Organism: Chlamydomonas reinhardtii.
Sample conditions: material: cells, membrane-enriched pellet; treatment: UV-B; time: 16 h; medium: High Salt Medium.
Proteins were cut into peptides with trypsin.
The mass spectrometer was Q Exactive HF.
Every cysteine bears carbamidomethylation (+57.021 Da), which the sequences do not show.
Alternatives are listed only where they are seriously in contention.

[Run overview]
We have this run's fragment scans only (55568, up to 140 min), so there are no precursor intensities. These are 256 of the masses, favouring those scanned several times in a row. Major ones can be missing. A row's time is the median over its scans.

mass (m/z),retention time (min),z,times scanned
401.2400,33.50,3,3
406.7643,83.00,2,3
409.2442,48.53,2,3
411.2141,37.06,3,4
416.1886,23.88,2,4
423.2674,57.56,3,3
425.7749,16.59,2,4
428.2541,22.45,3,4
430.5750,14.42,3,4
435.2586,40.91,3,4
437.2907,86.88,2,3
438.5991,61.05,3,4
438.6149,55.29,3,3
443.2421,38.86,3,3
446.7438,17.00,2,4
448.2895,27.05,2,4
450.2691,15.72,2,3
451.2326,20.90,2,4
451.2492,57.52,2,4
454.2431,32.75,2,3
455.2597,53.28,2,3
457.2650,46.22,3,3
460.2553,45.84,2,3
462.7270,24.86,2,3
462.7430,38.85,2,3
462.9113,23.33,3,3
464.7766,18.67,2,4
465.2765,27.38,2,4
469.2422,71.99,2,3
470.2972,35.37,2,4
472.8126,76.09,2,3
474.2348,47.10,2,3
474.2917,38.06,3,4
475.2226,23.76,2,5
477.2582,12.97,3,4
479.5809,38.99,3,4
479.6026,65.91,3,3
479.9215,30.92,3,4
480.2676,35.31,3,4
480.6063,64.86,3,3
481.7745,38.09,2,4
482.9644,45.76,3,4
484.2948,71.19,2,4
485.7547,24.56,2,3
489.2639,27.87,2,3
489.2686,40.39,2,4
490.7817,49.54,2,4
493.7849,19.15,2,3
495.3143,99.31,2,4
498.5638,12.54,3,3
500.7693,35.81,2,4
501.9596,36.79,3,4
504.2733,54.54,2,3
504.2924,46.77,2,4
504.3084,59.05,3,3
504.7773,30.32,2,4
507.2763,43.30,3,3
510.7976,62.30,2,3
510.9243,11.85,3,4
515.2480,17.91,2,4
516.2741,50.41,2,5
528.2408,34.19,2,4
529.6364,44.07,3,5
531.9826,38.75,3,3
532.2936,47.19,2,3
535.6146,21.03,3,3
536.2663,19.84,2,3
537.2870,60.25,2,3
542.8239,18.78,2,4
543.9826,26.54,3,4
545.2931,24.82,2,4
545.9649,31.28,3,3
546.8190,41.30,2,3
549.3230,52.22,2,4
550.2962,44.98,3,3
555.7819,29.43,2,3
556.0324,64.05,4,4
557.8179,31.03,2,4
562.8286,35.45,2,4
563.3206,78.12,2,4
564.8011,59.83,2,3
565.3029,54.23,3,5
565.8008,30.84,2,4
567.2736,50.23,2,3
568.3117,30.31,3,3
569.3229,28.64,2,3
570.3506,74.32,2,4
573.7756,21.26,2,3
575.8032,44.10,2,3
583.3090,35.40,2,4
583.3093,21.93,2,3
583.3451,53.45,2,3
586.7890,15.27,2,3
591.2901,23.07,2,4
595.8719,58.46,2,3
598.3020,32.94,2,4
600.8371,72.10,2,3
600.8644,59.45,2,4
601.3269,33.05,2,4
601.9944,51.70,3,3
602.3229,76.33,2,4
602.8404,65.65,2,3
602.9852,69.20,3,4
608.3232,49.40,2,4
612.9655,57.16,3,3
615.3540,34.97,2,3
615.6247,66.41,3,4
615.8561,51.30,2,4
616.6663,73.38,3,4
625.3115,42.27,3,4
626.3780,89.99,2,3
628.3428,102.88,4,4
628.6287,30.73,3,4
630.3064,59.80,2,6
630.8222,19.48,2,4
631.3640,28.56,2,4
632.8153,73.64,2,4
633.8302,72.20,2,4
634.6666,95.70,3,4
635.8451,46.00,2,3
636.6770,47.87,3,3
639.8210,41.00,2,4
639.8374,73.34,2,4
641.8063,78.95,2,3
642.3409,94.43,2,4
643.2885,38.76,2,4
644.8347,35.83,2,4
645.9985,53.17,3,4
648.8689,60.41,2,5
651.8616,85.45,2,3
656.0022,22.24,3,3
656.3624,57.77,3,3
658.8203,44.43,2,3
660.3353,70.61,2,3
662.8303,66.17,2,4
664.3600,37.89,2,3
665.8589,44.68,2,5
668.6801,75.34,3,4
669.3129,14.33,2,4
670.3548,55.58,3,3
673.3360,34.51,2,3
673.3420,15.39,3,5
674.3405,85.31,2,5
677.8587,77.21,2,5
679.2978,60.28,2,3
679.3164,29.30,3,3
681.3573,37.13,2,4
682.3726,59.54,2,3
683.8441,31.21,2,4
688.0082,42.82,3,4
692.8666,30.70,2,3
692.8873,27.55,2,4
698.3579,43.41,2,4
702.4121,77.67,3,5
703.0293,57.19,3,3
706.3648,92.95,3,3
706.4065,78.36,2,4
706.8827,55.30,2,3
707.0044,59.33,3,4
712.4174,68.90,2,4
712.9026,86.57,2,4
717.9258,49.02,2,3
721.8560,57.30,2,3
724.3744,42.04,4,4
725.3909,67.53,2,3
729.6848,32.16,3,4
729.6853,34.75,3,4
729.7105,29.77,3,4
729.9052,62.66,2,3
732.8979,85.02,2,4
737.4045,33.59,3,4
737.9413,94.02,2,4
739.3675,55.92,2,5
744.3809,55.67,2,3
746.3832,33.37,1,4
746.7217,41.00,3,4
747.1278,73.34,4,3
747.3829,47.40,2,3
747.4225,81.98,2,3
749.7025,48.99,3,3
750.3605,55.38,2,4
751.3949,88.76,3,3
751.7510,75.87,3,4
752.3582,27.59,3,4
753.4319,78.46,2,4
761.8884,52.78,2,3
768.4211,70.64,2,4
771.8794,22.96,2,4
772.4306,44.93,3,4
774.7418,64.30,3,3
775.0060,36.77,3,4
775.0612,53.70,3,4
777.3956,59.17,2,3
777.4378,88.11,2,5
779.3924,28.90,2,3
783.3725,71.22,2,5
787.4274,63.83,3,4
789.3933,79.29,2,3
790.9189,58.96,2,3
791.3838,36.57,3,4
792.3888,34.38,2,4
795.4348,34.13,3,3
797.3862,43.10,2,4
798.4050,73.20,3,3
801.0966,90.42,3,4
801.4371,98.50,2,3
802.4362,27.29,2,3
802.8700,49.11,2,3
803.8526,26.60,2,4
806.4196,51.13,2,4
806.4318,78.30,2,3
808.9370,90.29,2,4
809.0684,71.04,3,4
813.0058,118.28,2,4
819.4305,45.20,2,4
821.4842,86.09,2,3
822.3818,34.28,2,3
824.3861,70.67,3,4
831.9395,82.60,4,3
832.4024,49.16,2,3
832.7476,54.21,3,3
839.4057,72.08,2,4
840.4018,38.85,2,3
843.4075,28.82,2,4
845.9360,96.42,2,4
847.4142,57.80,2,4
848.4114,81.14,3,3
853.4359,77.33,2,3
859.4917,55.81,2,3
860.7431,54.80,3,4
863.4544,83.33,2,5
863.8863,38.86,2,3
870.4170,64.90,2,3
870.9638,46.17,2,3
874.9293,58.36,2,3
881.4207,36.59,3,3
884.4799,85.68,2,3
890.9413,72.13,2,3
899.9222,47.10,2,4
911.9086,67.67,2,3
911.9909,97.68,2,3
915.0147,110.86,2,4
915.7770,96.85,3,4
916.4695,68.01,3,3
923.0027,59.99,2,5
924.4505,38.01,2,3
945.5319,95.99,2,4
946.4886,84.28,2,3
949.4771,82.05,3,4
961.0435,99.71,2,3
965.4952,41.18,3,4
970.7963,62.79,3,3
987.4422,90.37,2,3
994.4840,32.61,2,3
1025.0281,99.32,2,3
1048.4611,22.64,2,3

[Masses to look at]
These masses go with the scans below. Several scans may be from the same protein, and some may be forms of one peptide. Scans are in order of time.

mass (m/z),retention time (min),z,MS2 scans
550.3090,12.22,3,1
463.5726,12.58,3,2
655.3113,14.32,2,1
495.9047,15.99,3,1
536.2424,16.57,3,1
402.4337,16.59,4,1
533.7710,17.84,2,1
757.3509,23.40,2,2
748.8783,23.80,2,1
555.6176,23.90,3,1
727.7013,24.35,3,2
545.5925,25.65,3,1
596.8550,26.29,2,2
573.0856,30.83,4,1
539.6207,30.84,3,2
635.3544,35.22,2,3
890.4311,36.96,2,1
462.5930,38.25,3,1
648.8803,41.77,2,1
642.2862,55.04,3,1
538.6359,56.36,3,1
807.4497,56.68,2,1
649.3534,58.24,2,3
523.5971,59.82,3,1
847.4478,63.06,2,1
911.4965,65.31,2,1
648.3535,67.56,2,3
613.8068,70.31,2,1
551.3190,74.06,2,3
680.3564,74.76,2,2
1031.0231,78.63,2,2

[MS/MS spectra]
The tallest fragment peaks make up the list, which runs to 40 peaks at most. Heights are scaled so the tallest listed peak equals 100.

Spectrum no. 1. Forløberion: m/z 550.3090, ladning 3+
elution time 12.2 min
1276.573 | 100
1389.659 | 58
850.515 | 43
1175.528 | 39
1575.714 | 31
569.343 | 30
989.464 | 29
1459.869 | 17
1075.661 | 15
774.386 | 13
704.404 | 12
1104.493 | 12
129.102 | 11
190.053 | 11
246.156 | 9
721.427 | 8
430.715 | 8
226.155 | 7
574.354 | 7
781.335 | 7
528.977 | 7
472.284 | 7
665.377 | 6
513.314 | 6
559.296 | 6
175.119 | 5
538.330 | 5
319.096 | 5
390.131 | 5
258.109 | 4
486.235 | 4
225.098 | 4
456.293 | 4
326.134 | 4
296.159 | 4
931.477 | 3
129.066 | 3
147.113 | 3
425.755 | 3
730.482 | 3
Fragment assignments:
y1: 147.113
y7: 850.515
y9: 1075.661
y9^2: 538.330
y13: 1459.869
b1: 190.053
b2: 319.096
b3: 390.131
y1-H2O: 129.102
y13-H2O^2: 721.427
b3-CH4SO: 326.134
parent-CH4SO^3: 528.977
PHKELV internal: 704.404
Possible sequences:
1) (+42.01)-M(+15.99)EAIAPKPHKELVK	good, 90%
Another precursor seems to contribute: AGELTADEAREEEAR (3+), giving b2 129.066, y1 175.119, y2 246.156, b3 258.109, y8 989.464, y9 1104.493, y10 1175.528, y11 1276.573, y12 1389.659, y14 1575.714

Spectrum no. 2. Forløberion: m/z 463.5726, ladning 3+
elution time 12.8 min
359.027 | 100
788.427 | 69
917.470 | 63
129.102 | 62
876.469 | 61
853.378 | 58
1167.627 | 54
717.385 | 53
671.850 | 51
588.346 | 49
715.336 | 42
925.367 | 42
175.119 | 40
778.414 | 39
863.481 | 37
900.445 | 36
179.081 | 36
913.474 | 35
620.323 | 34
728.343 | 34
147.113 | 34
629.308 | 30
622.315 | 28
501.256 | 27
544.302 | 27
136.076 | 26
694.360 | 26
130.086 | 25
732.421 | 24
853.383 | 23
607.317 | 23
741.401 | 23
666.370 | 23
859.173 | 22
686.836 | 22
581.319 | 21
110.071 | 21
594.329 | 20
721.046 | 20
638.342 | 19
Fragment assignments:
y1: 175.119
y5: 588.346
y6: 717.385
y7: 788.427
y8: 917.470
y8-NH3: 900.445
Possible sequences:
1) ETAGIEAEDVAKR	good, 90%

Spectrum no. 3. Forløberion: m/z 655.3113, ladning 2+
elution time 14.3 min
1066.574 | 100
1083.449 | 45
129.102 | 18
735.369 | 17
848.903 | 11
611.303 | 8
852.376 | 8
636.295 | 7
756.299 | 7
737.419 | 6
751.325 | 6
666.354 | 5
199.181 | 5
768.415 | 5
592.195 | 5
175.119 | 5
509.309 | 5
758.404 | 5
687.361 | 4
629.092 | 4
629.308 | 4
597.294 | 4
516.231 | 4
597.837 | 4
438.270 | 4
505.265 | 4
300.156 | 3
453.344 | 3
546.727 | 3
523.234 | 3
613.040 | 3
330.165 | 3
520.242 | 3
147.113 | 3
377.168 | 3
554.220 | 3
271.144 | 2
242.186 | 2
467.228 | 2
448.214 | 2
Fragment assignments:
y1: 147.113
y6: 751.325
y7: 852.376
y9: 1083.449
y1-H2O: 129.102
a2: 199.181
Possible sequences:
1) LLACTCTDEVK	good, 90%
Another precursor seems to contribute: LKSEILDAYKK (2+), giving b2 242.186, y3 438.270, y4 509.309, y6 737.419, y9 1066.574

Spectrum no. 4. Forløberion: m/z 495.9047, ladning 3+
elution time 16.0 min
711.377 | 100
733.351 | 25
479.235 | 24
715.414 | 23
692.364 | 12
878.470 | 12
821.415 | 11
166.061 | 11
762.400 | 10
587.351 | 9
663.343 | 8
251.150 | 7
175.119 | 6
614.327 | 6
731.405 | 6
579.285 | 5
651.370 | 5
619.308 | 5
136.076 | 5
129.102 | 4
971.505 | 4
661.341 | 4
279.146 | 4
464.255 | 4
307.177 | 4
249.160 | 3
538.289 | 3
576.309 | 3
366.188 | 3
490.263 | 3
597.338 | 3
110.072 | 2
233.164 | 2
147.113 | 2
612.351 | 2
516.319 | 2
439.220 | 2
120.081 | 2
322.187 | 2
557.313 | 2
Fragment assignments:
y1: 147.113
y4: 464.255
y5: 579.285
y6: 692.364
y7: 821.415
y1-H2O: 129.102
y9-H2O: 971.505
imm(H): 110.072
Possible sequences:
1) HNSGTPAEIDSMVK	good, 90%

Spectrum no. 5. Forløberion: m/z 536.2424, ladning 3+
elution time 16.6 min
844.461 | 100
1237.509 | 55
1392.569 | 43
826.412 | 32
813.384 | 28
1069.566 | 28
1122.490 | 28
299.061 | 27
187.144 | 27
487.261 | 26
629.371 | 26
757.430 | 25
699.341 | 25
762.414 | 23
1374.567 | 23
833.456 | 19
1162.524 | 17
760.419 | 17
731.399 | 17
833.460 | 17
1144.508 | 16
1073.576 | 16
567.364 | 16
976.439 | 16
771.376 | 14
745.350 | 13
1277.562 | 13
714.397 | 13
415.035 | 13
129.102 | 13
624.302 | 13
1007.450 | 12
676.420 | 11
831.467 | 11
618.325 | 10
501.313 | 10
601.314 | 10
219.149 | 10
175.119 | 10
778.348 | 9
Fragment assignments:
y6: 813.384
y7: 976.439
y8: 1162.524
y9: 1277.562
y10: 1392.569
y8-H2O: 1144.508
y10-H2O: 1374.567
a2: 187.144
Possible sequences:
1) TLDDWYERKEDH	good, 90%

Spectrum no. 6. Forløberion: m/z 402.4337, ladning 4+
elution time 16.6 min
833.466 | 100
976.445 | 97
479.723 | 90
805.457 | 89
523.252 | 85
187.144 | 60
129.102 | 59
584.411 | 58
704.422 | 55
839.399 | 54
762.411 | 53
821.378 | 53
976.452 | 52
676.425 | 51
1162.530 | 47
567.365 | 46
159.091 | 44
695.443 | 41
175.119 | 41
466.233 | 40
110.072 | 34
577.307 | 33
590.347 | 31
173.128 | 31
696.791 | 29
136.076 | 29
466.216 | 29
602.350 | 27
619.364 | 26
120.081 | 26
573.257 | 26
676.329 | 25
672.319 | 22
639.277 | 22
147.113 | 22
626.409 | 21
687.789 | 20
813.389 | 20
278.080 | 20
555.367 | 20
Same neutral mass as scan 5, at another charge and at about the same time. Shared peaks include scan 5's y6, y7 and y8.
Fragment assignments:
y6: 813.389
y7: 976.445
y8: 1162.530
y9^2: 639.277
y10^2: 696.791
y7-H2O^2: 479.723
y8-NH3^2: 573.257
y10-H2O^2: 687.789
a2: 187.144
YERK internal: 577.307
imm(H): 110.072
imm(Y): 136.076
imm(W): 159.091
Possible sequences:
1) TLDDWYERKEDH	good, 90%

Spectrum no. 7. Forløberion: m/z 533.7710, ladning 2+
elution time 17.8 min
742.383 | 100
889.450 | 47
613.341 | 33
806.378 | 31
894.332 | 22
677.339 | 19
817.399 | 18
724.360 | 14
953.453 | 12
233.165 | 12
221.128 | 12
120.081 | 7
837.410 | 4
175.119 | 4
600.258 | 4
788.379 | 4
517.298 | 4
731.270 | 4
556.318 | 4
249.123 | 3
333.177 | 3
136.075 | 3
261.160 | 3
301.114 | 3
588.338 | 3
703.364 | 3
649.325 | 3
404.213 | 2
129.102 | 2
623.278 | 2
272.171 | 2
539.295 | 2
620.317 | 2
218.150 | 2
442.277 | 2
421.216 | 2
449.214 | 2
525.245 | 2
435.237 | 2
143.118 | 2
Fragment assignments:
y1: 175.119
y3: 435.237
y5: 620.317
y6: 677.339
y7: 806.378
y8: 953.453
b2: 261.160
y4-CH4SO: 442.277
y5-CH4SO: 556.318
y6-CH4SO: 613.341
y7-CH4SO: 742.383
y7-H2O: 788.379
y8-CH4SO: 889.450
a2: 233.165
EGN internal: 301.114
imm(F): 120.081
Possible sequences:
1) IFEGNALM(+15.99)R	firm, 99%

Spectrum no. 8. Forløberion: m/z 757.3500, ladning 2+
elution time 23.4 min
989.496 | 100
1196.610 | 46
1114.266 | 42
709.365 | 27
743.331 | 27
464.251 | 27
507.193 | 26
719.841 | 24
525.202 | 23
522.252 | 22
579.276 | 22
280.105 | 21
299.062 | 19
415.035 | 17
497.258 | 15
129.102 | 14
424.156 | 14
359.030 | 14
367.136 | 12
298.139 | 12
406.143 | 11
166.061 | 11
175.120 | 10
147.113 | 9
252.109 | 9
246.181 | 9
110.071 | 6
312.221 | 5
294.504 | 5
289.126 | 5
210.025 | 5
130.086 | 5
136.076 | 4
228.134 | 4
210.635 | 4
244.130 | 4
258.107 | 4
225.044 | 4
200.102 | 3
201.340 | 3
Compared with scan 4, this peptide measures about 27.99 Da heavier. Shared peaks include that scan's y1, y4 and y5.
Fragment assignments:
y1: 147.113
y2: 246.181
y4: 464.251
y5: 579.276
y9: 989.496
b1: 166.061
b2: 280.105
b3: 367.136
b4: 424.156
b5: 525.202
y1-H2O: 129.102
y1-NH3: 130.086
b4-H2O: 406.143
b5-H2O: 507.193
a2: 252.109
PAE internal: 298.139
imm(H): 110.071
Possible sequences:
1) (+27.99)-HNSGTPAEIDSMVK	good, 90%

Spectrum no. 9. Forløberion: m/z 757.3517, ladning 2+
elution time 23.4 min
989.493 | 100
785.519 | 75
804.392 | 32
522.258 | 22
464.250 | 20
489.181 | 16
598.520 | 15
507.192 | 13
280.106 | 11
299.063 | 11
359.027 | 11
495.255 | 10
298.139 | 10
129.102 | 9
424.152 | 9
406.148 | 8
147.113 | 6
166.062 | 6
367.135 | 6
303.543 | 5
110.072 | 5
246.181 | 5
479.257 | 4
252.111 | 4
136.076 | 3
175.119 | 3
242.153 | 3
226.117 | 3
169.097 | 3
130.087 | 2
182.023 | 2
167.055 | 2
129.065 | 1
The same precursor as scan 8 and at about the same time. The peaks in common include scan 8's b1, b2, b3, b4, y1, y2, y4 and y9.
Fragment assignments:
y1: 147.113
y2: 246.181
y4: 464.250
y9: 989.493
y9^2: 495.255
b1: 166.062
b2: 280.106
b3: 367.135
b4: 424.152
y1-H2O: 129.102
y1-NH3: 130.087
y7-NH3: 804.392
b4-H2O: 406.148
b5-H2O: 507.192
a2: 252.111
PA internal: 169.097
PAE internal: 298.139
imm(H): 110.072
Possible sequences:
1) (+27.99)-HNSGTPAEIDSMVK	good, 90%

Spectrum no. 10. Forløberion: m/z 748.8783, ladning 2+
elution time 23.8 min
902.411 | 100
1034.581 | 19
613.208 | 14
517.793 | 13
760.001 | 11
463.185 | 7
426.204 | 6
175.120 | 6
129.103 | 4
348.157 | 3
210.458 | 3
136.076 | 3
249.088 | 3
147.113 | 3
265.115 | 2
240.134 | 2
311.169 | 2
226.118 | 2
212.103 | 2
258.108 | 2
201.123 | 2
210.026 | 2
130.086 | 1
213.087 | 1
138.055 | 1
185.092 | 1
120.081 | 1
Fragment assignments:
y1: 147.113
y10: 1034.581
y10^2: 517.793
b2: 249.088
b3: 348.157
b4: 463.185
y1-H2O: 129.103
y1-NH3: 130.086
y2-NH3: 201.123
imm(Y): 136.076
Possible sequences:
1) (+27.99)-GYVDPNAHLVNAAK	tentative, 40%

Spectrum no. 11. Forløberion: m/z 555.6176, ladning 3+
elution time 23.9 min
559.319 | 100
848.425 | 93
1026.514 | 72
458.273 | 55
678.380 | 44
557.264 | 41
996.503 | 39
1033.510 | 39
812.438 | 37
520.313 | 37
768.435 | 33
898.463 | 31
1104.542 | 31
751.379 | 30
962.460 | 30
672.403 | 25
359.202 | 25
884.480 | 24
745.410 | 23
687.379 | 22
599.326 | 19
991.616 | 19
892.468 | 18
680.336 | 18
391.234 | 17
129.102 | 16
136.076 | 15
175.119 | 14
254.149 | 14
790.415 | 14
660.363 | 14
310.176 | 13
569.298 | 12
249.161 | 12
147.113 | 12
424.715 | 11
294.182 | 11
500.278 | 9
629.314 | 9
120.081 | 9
Fragment assignments:
y1: 175.119
y6: 751.379
y7: 848.425
y7^2: 424.715
y8: 962.460
y9: 1033.510
y10: 1104.542
a2: 249.161
imm(F): 120.081
imm(Y): 136.076
Possible sequences:
1) YLGNIAANPGEDKFR	good, 90%

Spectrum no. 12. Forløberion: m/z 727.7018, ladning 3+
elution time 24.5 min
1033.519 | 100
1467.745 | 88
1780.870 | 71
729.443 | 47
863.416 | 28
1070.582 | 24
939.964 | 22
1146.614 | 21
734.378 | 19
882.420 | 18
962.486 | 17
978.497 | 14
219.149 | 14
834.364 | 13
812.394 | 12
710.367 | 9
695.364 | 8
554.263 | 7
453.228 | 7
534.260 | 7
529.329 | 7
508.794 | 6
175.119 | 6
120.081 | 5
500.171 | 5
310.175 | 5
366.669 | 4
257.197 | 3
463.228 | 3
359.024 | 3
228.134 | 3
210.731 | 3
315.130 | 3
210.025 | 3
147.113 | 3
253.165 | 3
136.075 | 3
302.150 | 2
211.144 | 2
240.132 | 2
Fragment assignments:
y1: 175.119
y8: 863.416
y9: 962.486
y10: 1033.519
y11: 1146.614
y14: 1467.745
y14^2: 734.378
y17: 1780.870
y17-NH3^2: 882.420
a2: 219.149
imm(F): 120.081
Possible sequences:
1) FVGPPSEPSHIAVSTNSEAVR	good, 90%

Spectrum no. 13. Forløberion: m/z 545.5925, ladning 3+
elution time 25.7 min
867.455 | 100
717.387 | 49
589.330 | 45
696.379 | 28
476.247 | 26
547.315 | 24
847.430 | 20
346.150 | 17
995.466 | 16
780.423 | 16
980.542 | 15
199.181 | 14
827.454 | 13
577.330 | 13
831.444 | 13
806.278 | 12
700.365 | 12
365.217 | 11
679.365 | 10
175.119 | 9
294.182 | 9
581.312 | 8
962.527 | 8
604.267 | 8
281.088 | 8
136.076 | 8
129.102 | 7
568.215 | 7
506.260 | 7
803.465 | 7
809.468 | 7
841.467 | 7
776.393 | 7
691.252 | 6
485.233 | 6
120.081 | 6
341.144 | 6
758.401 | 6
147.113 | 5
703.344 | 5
Fragment assignments:
y1: 175.119
y4: 476.247
y5: 589.330
y6: 717.387
b6: 691.252
y6-NH3: 700.365
PEN internal: 341.144
ENLQ internal: 485.233
imm(Y): 136.076
Possible sequences:
1) YADDPENLQLETAR	good, 90%

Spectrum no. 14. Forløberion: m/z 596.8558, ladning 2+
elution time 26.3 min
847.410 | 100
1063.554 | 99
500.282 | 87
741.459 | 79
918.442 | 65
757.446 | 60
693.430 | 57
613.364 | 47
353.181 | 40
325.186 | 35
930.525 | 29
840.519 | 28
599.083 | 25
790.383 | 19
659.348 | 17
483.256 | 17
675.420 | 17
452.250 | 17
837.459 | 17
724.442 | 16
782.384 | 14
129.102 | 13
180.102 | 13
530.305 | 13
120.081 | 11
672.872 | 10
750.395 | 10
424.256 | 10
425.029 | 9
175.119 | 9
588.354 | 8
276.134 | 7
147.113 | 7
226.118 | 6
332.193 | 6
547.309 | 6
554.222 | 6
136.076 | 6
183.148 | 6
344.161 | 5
Fragment assignments:
y1: 147.113
y3: 332.193
y5: 500.282
y6: 613.364
y7: 741.459
b4: 353.181
b5: 452.250
b7: 693.430
y1-H2O: 129.102
y5-NH3: 483.256
b7-H2O: 675.420
a4: 325.186
a5: 424.256
PAG internal: 226.118
Possible sequences:
1) (-17.03)-QAGLVKLPAGQK	firm, 99%

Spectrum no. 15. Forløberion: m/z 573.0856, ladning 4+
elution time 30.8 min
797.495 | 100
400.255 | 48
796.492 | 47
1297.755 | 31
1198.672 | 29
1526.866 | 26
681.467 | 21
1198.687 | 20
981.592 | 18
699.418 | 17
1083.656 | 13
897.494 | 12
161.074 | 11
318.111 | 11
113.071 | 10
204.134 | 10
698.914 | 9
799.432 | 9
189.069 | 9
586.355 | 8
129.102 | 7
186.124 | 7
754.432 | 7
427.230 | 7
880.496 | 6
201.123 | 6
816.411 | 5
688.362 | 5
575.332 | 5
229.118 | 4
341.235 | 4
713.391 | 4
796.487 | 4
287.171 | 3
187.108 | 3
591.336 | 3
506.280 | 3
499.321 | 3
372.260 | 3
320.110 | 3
Fragment assignments: nothing assigned
Possible sequences: unknown
Part of the spectrum fits: GMEVVDTGKPLSVPVGK (3+), giving b2 189.069, y2 204.134, b3 318.111, y4 400.255, y5 499.321, y6 586.355, y8 796.492

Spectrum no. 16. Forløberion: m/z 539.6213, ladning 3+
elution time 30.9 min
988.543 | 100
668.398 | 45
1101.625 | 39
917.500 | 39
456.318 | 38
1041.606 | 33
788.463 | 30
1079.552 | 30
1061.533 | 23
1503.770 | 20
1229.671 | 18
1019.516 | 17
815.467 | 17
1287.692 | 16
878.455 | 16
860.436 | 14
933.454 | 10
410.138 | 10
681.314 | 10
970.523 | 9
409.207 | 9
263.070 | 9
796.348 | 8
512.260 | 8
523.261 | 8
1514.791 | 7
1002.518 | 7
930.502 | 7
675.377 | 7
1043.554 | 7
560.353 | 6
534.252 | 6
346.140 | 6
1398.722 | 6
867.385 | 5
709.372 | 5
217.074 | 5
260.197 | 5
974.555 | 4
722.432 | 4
Fragment assignments:
y5: 560.353
y6: 675.377
y7: 788.463
y8: 917.500
y9: 988.543
y10: 1101.625
y12: 1287.692
y14: 1503.770
y9-H2O: 970.523
y13-H2O: 1398.722
Possible sequences:
1) LSEGEIAELDRVSAK	firm, 99%
Another precursor seems to contribute: M(+15.99)DFPDPVIK (2+), giving y2 260.197, b2 263.070, b3 410.138, y4 456.318, y6 668.398, y7 815.467

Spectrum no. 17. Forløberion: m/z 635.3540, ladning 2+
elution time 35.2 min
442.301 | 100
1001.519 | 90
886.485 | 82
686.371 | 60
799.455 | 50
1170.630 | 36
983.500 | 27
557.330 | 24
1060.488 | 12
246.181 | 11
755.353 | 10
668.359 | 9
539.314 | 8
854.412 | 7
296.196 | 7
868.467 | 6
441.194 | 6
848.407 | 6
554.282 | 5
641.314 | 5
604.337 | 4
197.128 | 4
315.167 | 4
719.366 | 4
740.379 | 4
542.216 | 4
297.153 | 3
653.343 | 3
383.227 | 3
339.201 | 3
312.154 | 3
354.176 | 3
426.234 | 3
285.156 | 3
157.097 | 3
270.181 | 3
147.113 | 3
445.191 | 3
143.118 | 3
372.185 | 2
Fragment assignments:
y1: 147.113
y2: 246.181
y4: 442.301
y5: 557.330
y6: 686.371
y7: 799.455
y8: 886.485
y11: 1170.630
b2: 157.097
b3: 270.181
y5-H2O: 539.314
y6-H2O: 668.359
y9-NH3: 983.500
PV internal: 197.128
GLN internal: 285.156
PVV internal: 296.196
LNS-H2O internal: 297.153
DPV internal: 312.154
LNS internal: 315.167
GLNS internal: 372.185
EDPV internal: 441.194
SIED internal: 445.191
Possible sequences:
1) VGLNSIEDPVVK	firm, 99%

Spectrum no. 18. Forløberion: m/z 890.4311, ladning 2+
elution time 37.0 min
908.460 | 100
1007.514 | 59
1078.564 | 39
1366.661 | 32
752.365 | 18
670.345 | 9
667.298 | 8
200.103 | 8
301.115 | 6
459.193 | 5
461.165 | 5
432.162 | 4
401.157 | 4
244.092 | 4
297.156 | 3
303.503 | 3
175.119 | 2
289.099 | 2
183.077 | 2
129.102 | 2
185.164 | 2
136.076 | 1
Fragment assignments:
y1: 175.119
y7: 752.365
y9: 908.460
y10: 1007.514
y11: 1078.564
y13: 1366.661
b2: 244.092
b3: 301.115
QA internal: 200.103
CQ internal: 289.099
Possible sequences:
1) DQGLCQAVGVSNFSAAR	good, 90%

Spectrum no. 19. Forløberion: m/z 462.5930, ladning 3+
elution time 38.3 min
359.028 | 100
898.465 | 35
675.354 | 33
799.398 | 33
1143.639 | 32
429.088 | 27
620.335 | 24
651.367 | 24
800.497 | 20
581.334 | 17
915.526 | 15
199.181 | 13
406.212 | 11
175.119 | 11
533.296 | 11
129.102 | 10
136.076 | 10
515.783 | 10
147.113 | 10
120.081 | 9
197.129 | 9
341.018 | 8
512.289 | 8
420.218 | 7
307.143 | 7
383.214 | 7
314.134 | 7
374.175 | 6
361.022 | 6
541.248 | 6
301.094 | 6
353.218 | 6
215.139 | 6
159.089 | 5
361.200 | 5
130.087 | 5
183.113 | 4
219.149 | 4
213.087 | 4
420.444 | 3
Fragment assignments:
y1: 147.113
y7: 800.497
y8: 915.526
y9^2: 515.783
y10: 1143.639
b11^2: 620.335
y1-H2O: 129.102
y1-NH3: 130.087
a2: 215.139
Possible sequences:
1) EILDDVRAEVVK	good, 90%

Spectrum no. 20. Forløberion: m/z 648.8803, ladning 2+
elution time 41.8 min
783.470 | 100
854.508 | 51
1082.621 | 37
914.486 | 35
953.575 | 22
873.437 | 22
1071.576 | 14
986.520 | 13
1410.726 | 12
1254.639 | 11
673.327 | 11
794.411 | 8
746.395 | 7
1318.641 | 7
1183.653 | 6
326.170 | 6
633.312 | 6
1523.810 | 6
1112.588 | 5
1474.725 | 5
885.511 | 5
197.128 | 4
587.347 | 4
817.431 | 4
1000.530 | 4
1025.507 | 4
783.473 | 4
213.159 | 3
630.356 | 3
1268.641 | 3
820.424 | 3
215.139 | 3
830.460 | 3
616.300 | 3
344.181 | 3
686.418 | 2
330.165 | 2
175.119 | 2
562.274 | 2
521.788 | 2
Fragment assignments:
y1: 175.119
y5: 587.347
y6: 686.418
y7: 783.473
y8: 854.508
y9: 953.575
y10: 1082.621
b2: 215.139
b3: 344.181
b2-H2O: 197.128
b3-H2O: 326.170
TEV internal: 330.165
Possible sequences:
1) LTEVAPVIEAVR	firm, 99%

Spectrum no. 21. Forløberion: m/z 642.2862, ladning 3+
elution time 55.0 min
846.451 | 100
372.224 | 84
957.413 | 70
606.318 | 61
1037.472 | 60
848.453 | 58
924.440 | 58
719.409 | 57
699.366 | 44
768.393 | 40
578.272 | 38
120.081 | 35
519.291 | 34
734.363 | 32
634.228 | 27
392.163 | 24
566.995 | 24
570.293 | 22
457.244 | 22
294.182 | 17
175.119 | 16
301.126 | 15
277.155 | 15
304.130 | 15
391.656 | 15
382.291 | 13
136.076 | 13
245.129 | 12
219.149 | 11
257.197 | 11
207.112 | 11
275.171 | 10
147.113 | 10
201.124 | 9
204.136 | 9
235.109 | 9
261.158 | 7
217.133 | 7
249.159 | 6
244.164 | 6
Fragment assignments:
y1: 147.113
y2: 294.182
y3: 457.244
y5: 699.366
y6: 846.451
b2: 301.126
b5: 634.228
y2-NH3: 277.155
imm(F): 120.081
imm(Y): 136.076
Possible sequences:
1) YHEGM(+15.99)TESQFLEYFK	firm, 99%
Another precursor seems to contribute: FSSLEISFPAGK (2+), giving b2 235.109, y3 275.171, y4 372.224, y5 519.291, y7 719.409, y8 848.453

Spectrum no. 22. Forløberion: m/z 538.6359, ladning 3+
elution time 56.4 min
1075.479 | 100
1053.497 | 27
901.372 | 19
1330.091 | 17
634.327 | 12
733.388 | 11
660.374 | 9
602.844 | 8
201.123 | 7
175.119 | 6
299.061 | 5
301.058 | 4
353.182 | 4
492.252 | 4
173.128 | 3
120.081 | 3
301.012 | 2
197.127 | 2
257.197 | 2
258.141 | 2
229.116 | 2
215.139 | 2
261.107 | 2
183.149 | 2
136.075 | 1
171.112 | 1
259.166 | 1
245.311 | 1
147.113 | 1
Fragment assignments:
y1: 147.113
y5: 634.327
y6: 733.388
b2: 201.123
a2: 173.128
Possible sequences:
1) TVAGVSGPLVVVECVK	good, 90%

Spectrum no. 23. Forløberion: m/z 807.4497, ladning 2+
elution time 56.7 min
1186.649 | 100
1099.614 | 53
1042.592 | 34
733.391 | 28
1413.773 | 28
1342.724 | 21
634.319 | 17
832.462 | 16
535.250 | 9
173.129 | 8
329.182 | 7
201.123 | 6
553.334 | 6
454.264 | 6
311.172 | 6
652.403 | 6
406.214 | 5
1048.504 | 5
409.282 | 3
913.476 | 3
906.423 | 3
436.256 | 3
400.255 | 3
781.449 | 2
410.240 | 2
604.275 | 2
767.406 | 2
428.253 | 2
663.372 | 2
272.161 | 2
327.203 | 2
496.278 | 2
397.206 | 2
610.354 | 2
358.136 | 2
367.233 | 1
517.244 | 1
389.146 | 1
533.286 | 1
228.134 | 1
The same neutral mass as scan 22, at another charge and at about the same time. Shared peaks include that scan's b2, y5 and y6.
Fragment assignments:
y3: 406.214
y4: 535.250
y5: 634.319
y6: 733.391
y7: 832.462
y9: 1042.592
y10: 1099.614
y11: 1186.649
y13: 1342.724
y14: 1413.773
b2: 201.123
b3: 272.161
b4: 329.182
b5: 428.253
y4-H2O: 517.244
y13-NH3^2: 663.372
b4-H2O: 311.172
b5-H2O: 410.240
a2: 173.129
a5: 400.255
VAG internal: 228.134
VAGV internal: 327.203
GPLV internal: 367.233
VEC internal: 389.146
PLVV internal: 409.282
Possible sequences:
1) TVAGVSGPLVVVECVK	firm, 99%

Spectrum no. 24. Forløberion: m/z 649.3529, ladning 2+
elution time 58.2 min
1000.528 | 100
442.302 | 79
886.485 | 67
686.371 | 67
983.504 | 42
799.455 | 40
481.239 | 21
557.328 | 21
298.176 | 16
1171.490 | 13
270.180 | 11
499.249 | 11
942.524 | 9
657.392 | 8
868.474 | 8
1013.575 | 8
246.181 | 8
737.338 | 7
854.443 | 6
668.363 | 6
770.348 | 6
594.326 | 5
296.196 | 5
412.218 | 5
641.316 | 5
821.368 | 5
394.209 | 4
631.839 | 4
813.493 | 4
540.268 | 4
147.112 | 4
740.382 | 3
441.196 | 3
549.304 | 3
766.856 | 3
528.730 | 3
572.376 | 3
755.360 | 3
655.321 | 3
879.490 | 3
Against scan 17, the neutral mass is about 28.00 Da heavier. Recurring here: that scan's y1, y2, y4, y5, y6, y7 and y8. Moved by the same mass: scan 17's b3 to 298.176.
Fragment assignments:
y1: 147.112
y2: 246.181
y4: 442.302
y5: 557.328
y6: 686.371
y7: 799.455
y8: 886.485
y9: 1000.528
b3: 298.176
b4: 412.218
b5: 499.249
y6-H2O: 668.363
y8-H2O: 868.474
y9-NH3: 983.504
b4-H2O: 394.209
b5-H2O: 481.239
b6-H2O: 594.326
a3: 270.180
PVV internal: 296.196
EDPV internal: 441.196
Possible sequences:
1) (+27.99)-VGLNSIEDPVVK	good, 90%

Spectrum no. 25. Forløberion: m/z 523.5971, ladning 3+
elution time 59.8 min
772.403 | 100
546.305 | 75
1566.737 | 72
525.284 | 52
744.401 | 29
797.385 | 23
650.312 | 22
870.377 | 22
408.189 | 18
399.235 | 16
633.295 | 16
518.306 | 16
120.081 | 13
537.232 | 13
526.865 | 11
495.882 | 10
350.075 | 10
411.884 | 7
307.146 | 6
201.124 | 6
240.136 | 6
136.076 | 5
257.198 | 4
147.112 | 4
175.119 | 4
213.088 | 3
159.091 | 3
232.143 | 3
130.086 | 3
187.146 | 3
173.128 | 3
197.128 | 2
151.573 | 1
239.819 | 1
Fragment assignments:
y1: 147.112
y2: 307.146
y3: 408.189
y4: 537.232
y5: 650.312
y6: 797.385
b3: 399.235
b4: 546.305
b6: 772.403
y1-NH3: 130.086
y5-NH3: 633.295
a4: 518.306
a6: 744.401
imm(F): 120.081
Possible sequences:
1) RLEFPEFLETCK	firm, 99%

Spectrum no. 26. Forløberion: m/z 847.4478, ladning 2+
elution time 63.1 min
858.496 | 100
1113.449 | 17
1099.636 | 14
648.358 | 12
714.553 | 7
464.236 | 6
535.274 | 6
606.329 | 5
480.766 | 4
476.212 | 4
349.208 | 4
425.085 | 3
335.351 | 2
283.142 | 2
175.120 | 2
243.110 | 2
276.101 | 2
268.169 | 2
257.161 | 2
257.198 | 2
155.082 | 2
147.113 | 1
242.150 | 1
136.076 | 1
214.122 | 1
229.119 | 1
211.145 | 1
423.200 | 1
Fragment assignments:
y1: 147.113
y3: 349.208
y4: 464.236
y5: 535.274
y6: 648.358
y8: 858.496
y10: 1099.636
IP internal: 211.145
QI internal: 242.150
M(+15.99)Q internal: 276.101
imm(Y): 136.076
Possible sequences:
1) GGLGYM(+15.99)QIPILADTTK	good, 90%

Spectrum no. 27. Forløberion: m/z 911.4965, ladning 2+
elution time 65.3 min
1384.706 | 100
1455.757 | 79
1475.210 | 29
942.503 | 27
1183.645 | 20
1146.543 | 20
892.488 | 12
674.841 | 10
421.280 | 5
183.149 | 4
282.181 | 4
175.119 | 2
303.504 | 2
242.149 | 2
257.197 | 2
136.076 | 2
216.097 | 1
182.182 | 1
Fragment assignments:
y1: 175.119
y7: 942.503
y9: 1183.645
y12: 1455.757
QI internal: 242.149
PLA internal: 282.181
imm(Y): 136.076
Possible sequences:
1) GVPLASNQIQYSLLYR	good, 90%

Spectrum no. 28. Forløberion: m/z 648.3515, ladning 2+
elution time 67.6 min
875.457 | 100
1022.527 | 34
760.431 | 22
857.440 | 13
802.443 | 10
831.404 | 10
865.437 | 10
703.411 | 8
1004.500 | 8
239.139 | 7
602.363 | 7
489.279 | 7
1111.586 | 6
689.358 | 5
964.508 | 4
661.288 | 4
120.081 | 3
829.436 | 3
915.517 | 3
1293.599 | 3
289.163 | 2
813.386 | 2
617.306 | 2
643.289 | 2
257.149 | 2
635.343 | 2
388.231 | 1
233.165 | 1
Fragment assignments:
y5: 635.343
y7: 865.437
y8: 964.508
y9: 1111.586
imm(F): 120.081
Possible sequences:
1) AIFVTEAEFLR	fair, 80%

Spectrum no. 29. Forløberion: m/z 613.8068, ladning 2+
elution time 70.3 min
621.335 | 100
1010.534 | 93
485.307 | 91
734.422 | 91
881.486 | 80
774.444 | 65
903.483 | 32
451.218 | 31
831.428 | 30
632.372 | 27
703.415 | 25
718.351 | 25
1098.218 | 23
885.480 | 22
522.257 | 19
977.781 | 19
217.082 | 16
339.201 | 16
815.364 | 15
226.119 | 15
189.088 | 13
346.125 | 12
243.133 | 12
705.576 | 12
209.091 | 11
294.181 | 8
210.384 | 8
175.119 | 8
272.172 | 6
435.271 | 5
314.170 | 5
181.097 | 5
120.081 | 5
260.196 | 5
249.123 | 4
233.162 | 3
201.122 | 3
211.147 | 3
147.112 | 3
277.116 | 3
Fragment assignments:
y1: 175.119
y3: 435.271
y5: 621.335
y6: 734.422
y7: 881.486
y8: 1010.534
b2: 217.082
b3: 346.125
a2: 189.088
EF-CO internal: 249.123
EF internal: 277.116
imm(F): 120.081
Possible sequences:
1) SEEFLGEFLR	firm, 99%

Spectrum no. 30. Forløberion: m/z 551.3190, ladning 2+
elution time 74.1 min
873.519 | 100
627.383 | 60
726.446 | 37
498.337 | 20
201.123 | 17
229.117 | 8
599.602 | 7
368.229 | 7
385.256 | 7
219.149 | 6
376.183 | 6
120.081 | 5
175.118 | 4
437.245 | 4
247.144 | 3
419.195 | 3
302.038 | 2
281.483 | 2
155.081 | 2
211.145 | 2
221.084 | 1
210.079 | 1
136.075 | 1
Fragment assignments:
y1: 175.118
y3: 385.256
y4: 498.337
y5: 627.383
y6: 726.446
y7: 873.519
b2: 229.117
b3: 376.183
y3-NH3: 368.229
a2: 201.123
LP internal: 211.145
FV-CO internal: 219.149
FV internal: 247.144
imm(F): 120.081
Possible sequences:
1) DIFVELPIR	firm, 99%

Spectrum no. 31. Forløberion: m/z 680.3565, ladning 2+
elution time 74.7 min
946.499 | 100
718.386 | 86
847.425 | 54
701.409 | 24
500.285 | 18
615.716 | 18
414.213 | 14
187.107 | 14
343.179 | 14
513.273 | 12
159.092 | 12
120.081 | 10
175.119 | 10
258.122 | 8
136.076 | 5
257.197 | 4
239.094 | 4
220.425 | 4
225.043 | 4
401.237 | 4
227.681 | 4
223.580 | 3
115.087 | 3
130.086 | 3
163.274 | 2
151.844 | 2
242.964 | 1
Fragment assignments:
y1: 175.119
y4: 500.285
y6: 718.386
y7: 847.425
y8: 946.499
b3: 343.179
b4: 414.213
b5: 513.273
WA internal: 258.122
imm(F): 120.081
imm(W): 159.092
Possible sequences:
1) GVWAVEFAPLDR	firm, 99%

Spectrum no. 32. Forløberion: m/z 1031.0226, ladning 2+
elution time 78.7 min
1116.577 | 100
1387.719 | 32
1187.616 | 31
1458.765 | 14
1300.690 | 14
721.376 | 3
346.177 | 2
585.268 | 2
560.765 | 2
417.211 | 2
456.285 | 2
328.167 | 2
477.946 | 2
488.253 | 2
Fragment assignments:
y12: 1116.577
y13: 1187.616
y14: 1300.690
y15: 1387.719
y16: 1458.765
y16-NH3^2: 721.376
b6-H2O: 585.268
PFT-H2O internal: 328.167
PFT internal: 346.177
APFT internal: 417.211
Possible sequences:
1) DAPFTAASLAPAVEGGVGGFAR	tentative, 60%

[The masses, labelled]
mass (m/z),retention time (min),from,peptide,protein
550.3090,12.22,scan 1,(+42.01)-M(+15.99)EAIAPKPHKELVK,Eukaryotic translation initiation factor 3 subunit H (A8JBC8)
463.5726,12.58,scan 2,ETAGIEAEDVAKR,Glycine cleavage system P protein (A8IVM9)
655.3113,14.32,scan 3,LLACTCTDEVK,U3 small nucleolar RNA-associated protein 13 C-terminal domain-containing protein (A0A2K3DKU8)
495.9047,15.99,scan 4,HNSGTPAEIDSMVK,Glycine cleavage system P protein (A8IVM9)
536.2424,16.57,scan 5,TLDDWYERKEDH,Vacuolar proton pump subunit B (A8IA45)
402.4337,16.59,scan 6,TLDDWYERKEDH,Vacuolar proton pump subunit B (A8IA45)
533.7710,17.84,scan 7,IFEGNALM(+15.99)R,Uncharacterized protein (A8JGF8)
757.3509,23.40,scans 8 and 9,(+27.99)-HNSGTPAEIDSMVK,Glycine cleavage system P protein (A8IVM9)
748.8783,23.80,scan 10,(+27.99)-GYVDPNAHLVNAAK (only a guess),"RRM domain-containing protein (A0A2K3D6A7), if the peptide is right"
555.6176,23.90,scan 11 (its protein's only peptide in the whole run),YLGNIAANPGEDKFR,UBA domain-containing protein (A0A2K3E6Q3) (rests on one peptide)
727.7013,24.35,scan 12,FVGPPSEPSHIAVSTNSEAVR,U3 small nucleolar RNA-associated protein 13 C-terminal domain-containing protein (A0A2K3DKU8)
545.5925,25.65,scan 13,YADDPENLQLETAR,ALB3.2
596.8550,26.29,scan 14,(-17.03)-QAGLVKLPAGQK,Vacuolar proton pump subunit B (A8IA45)
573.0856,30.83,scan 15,unknown,-
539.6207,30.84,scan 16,LSEGEIAELDRVSAK,NADP-dependent oxidoreductase domain-containing protein (A0A2K3DQI7)
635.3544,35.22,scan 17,VGLNSIEDPVVK,PSBR
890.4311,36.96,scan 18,DQGLCQAVGVSNFSAAR,NADP-dependent oxidoreductase domain-containing protein (A0A2K3DQI7)
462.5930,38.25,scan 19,EILDDVRAEVVK,RRM domain-containing protein (A0A2K3D6A7)
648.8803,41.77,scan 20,LTEVAPVIEAVR,NADP-dependent oxidoreductase domain-containing protein (A0A2K3DQI7)
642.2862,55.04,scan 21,YHEGM(+15.99)TESQFLEYFK,Glycine cleavage system P protein (A8IVM9)
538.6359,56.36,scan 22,TVAGVSGPLVVVECVK,Vacuolar proton pump subunit B (A8IA45)
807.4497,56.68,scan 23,TVAGVSGPLVVVECVK,Vacuolar proton pump subunit B (A8IA45)
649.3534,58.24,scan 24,(+27.99)-VGLNSIEDPVVK,PSBR
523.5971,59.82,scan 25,RLEFPEFLETCK,EF-hand domain-containing protein (A8I3M2)
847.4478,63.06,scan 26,GGLGYM(+15.99)QIPILADTTK,thioredoxin-dependent peroxiredoxin (A0A2K3CRX7)
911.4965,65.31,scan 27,GVPLASNQIQYSLLYR,NADP-dependent oxidoreductase domain-containing protein (A0A2K3DQI7)
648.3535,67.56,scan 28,AIFVTEAEFLR (uncertain),"RRM domain-containing protein (A0A2K3D6A7), if the peptide is right"
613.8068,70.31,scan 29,SEEFLGEFLR,NADP-dependent oxidoreductase domain-containing protein (A0A2K3DQI7)
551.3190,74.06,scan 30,DIFVELPIR,Eukaryotic translation initiation factor 3 subunit H (A8JBC8)
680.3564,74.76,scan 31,GVWAVEFAPLDR,U3 small nucleolar RNA-associated protein 13 C-terminal domain-containing protein (A0A2K3DKU8)
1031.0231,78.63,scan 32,DAPFTAASLAPAVEGGVGGFAR (uncertain),"Glycine cleavage system P protein (A8IVM9), if the peptide is right"

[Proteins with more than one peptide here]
- Scans 1 and 30: 2 peptides of Eukaryotic translation initiation factor 3 subunit H (CHLRE_16g676314v5, A8JBC8). These scans cover residues 1-14 and 174-182 of its 330 residues.
- Scans 2, 4, 8, 9 and 21: 3 peptides of Glycine cleavage system P protein (CHLRE_12g534800v5, A8IVM9). These scans cover residues 84-97, 127-141 and 897-909 of its 1039 residues. Scan 32 may belong here too.
- Scans 3, 12 and 31: 3 peptides of U3 small nucleolar RNA-associated protein 13 C-terminal domain-containing protein (CHLRE_07g344050v5, A0A2K3DKU8). These scans cover residues 37-47, 409-429 and 628-639 of its 1453 residues.
- Scans 5, 6, 14, 22 and 23: 3 peptides of Vacuolar proton pump subunit B (CHLRE_02g076350v5, A8IA45). These scans cover residues 33-48, 193-204 and 493-504 of its 504 residues.
- Scans 16, 18, 20, 27 and 29: 5 peptides of NADP-dependent oxidoreductase domain-containing protein (CHLRE_06g294450v5, A0A2K3DQI7). These scans cover residues 113-122, 194-210, 222-237, 290-301 and 347-361 of its 373 residues.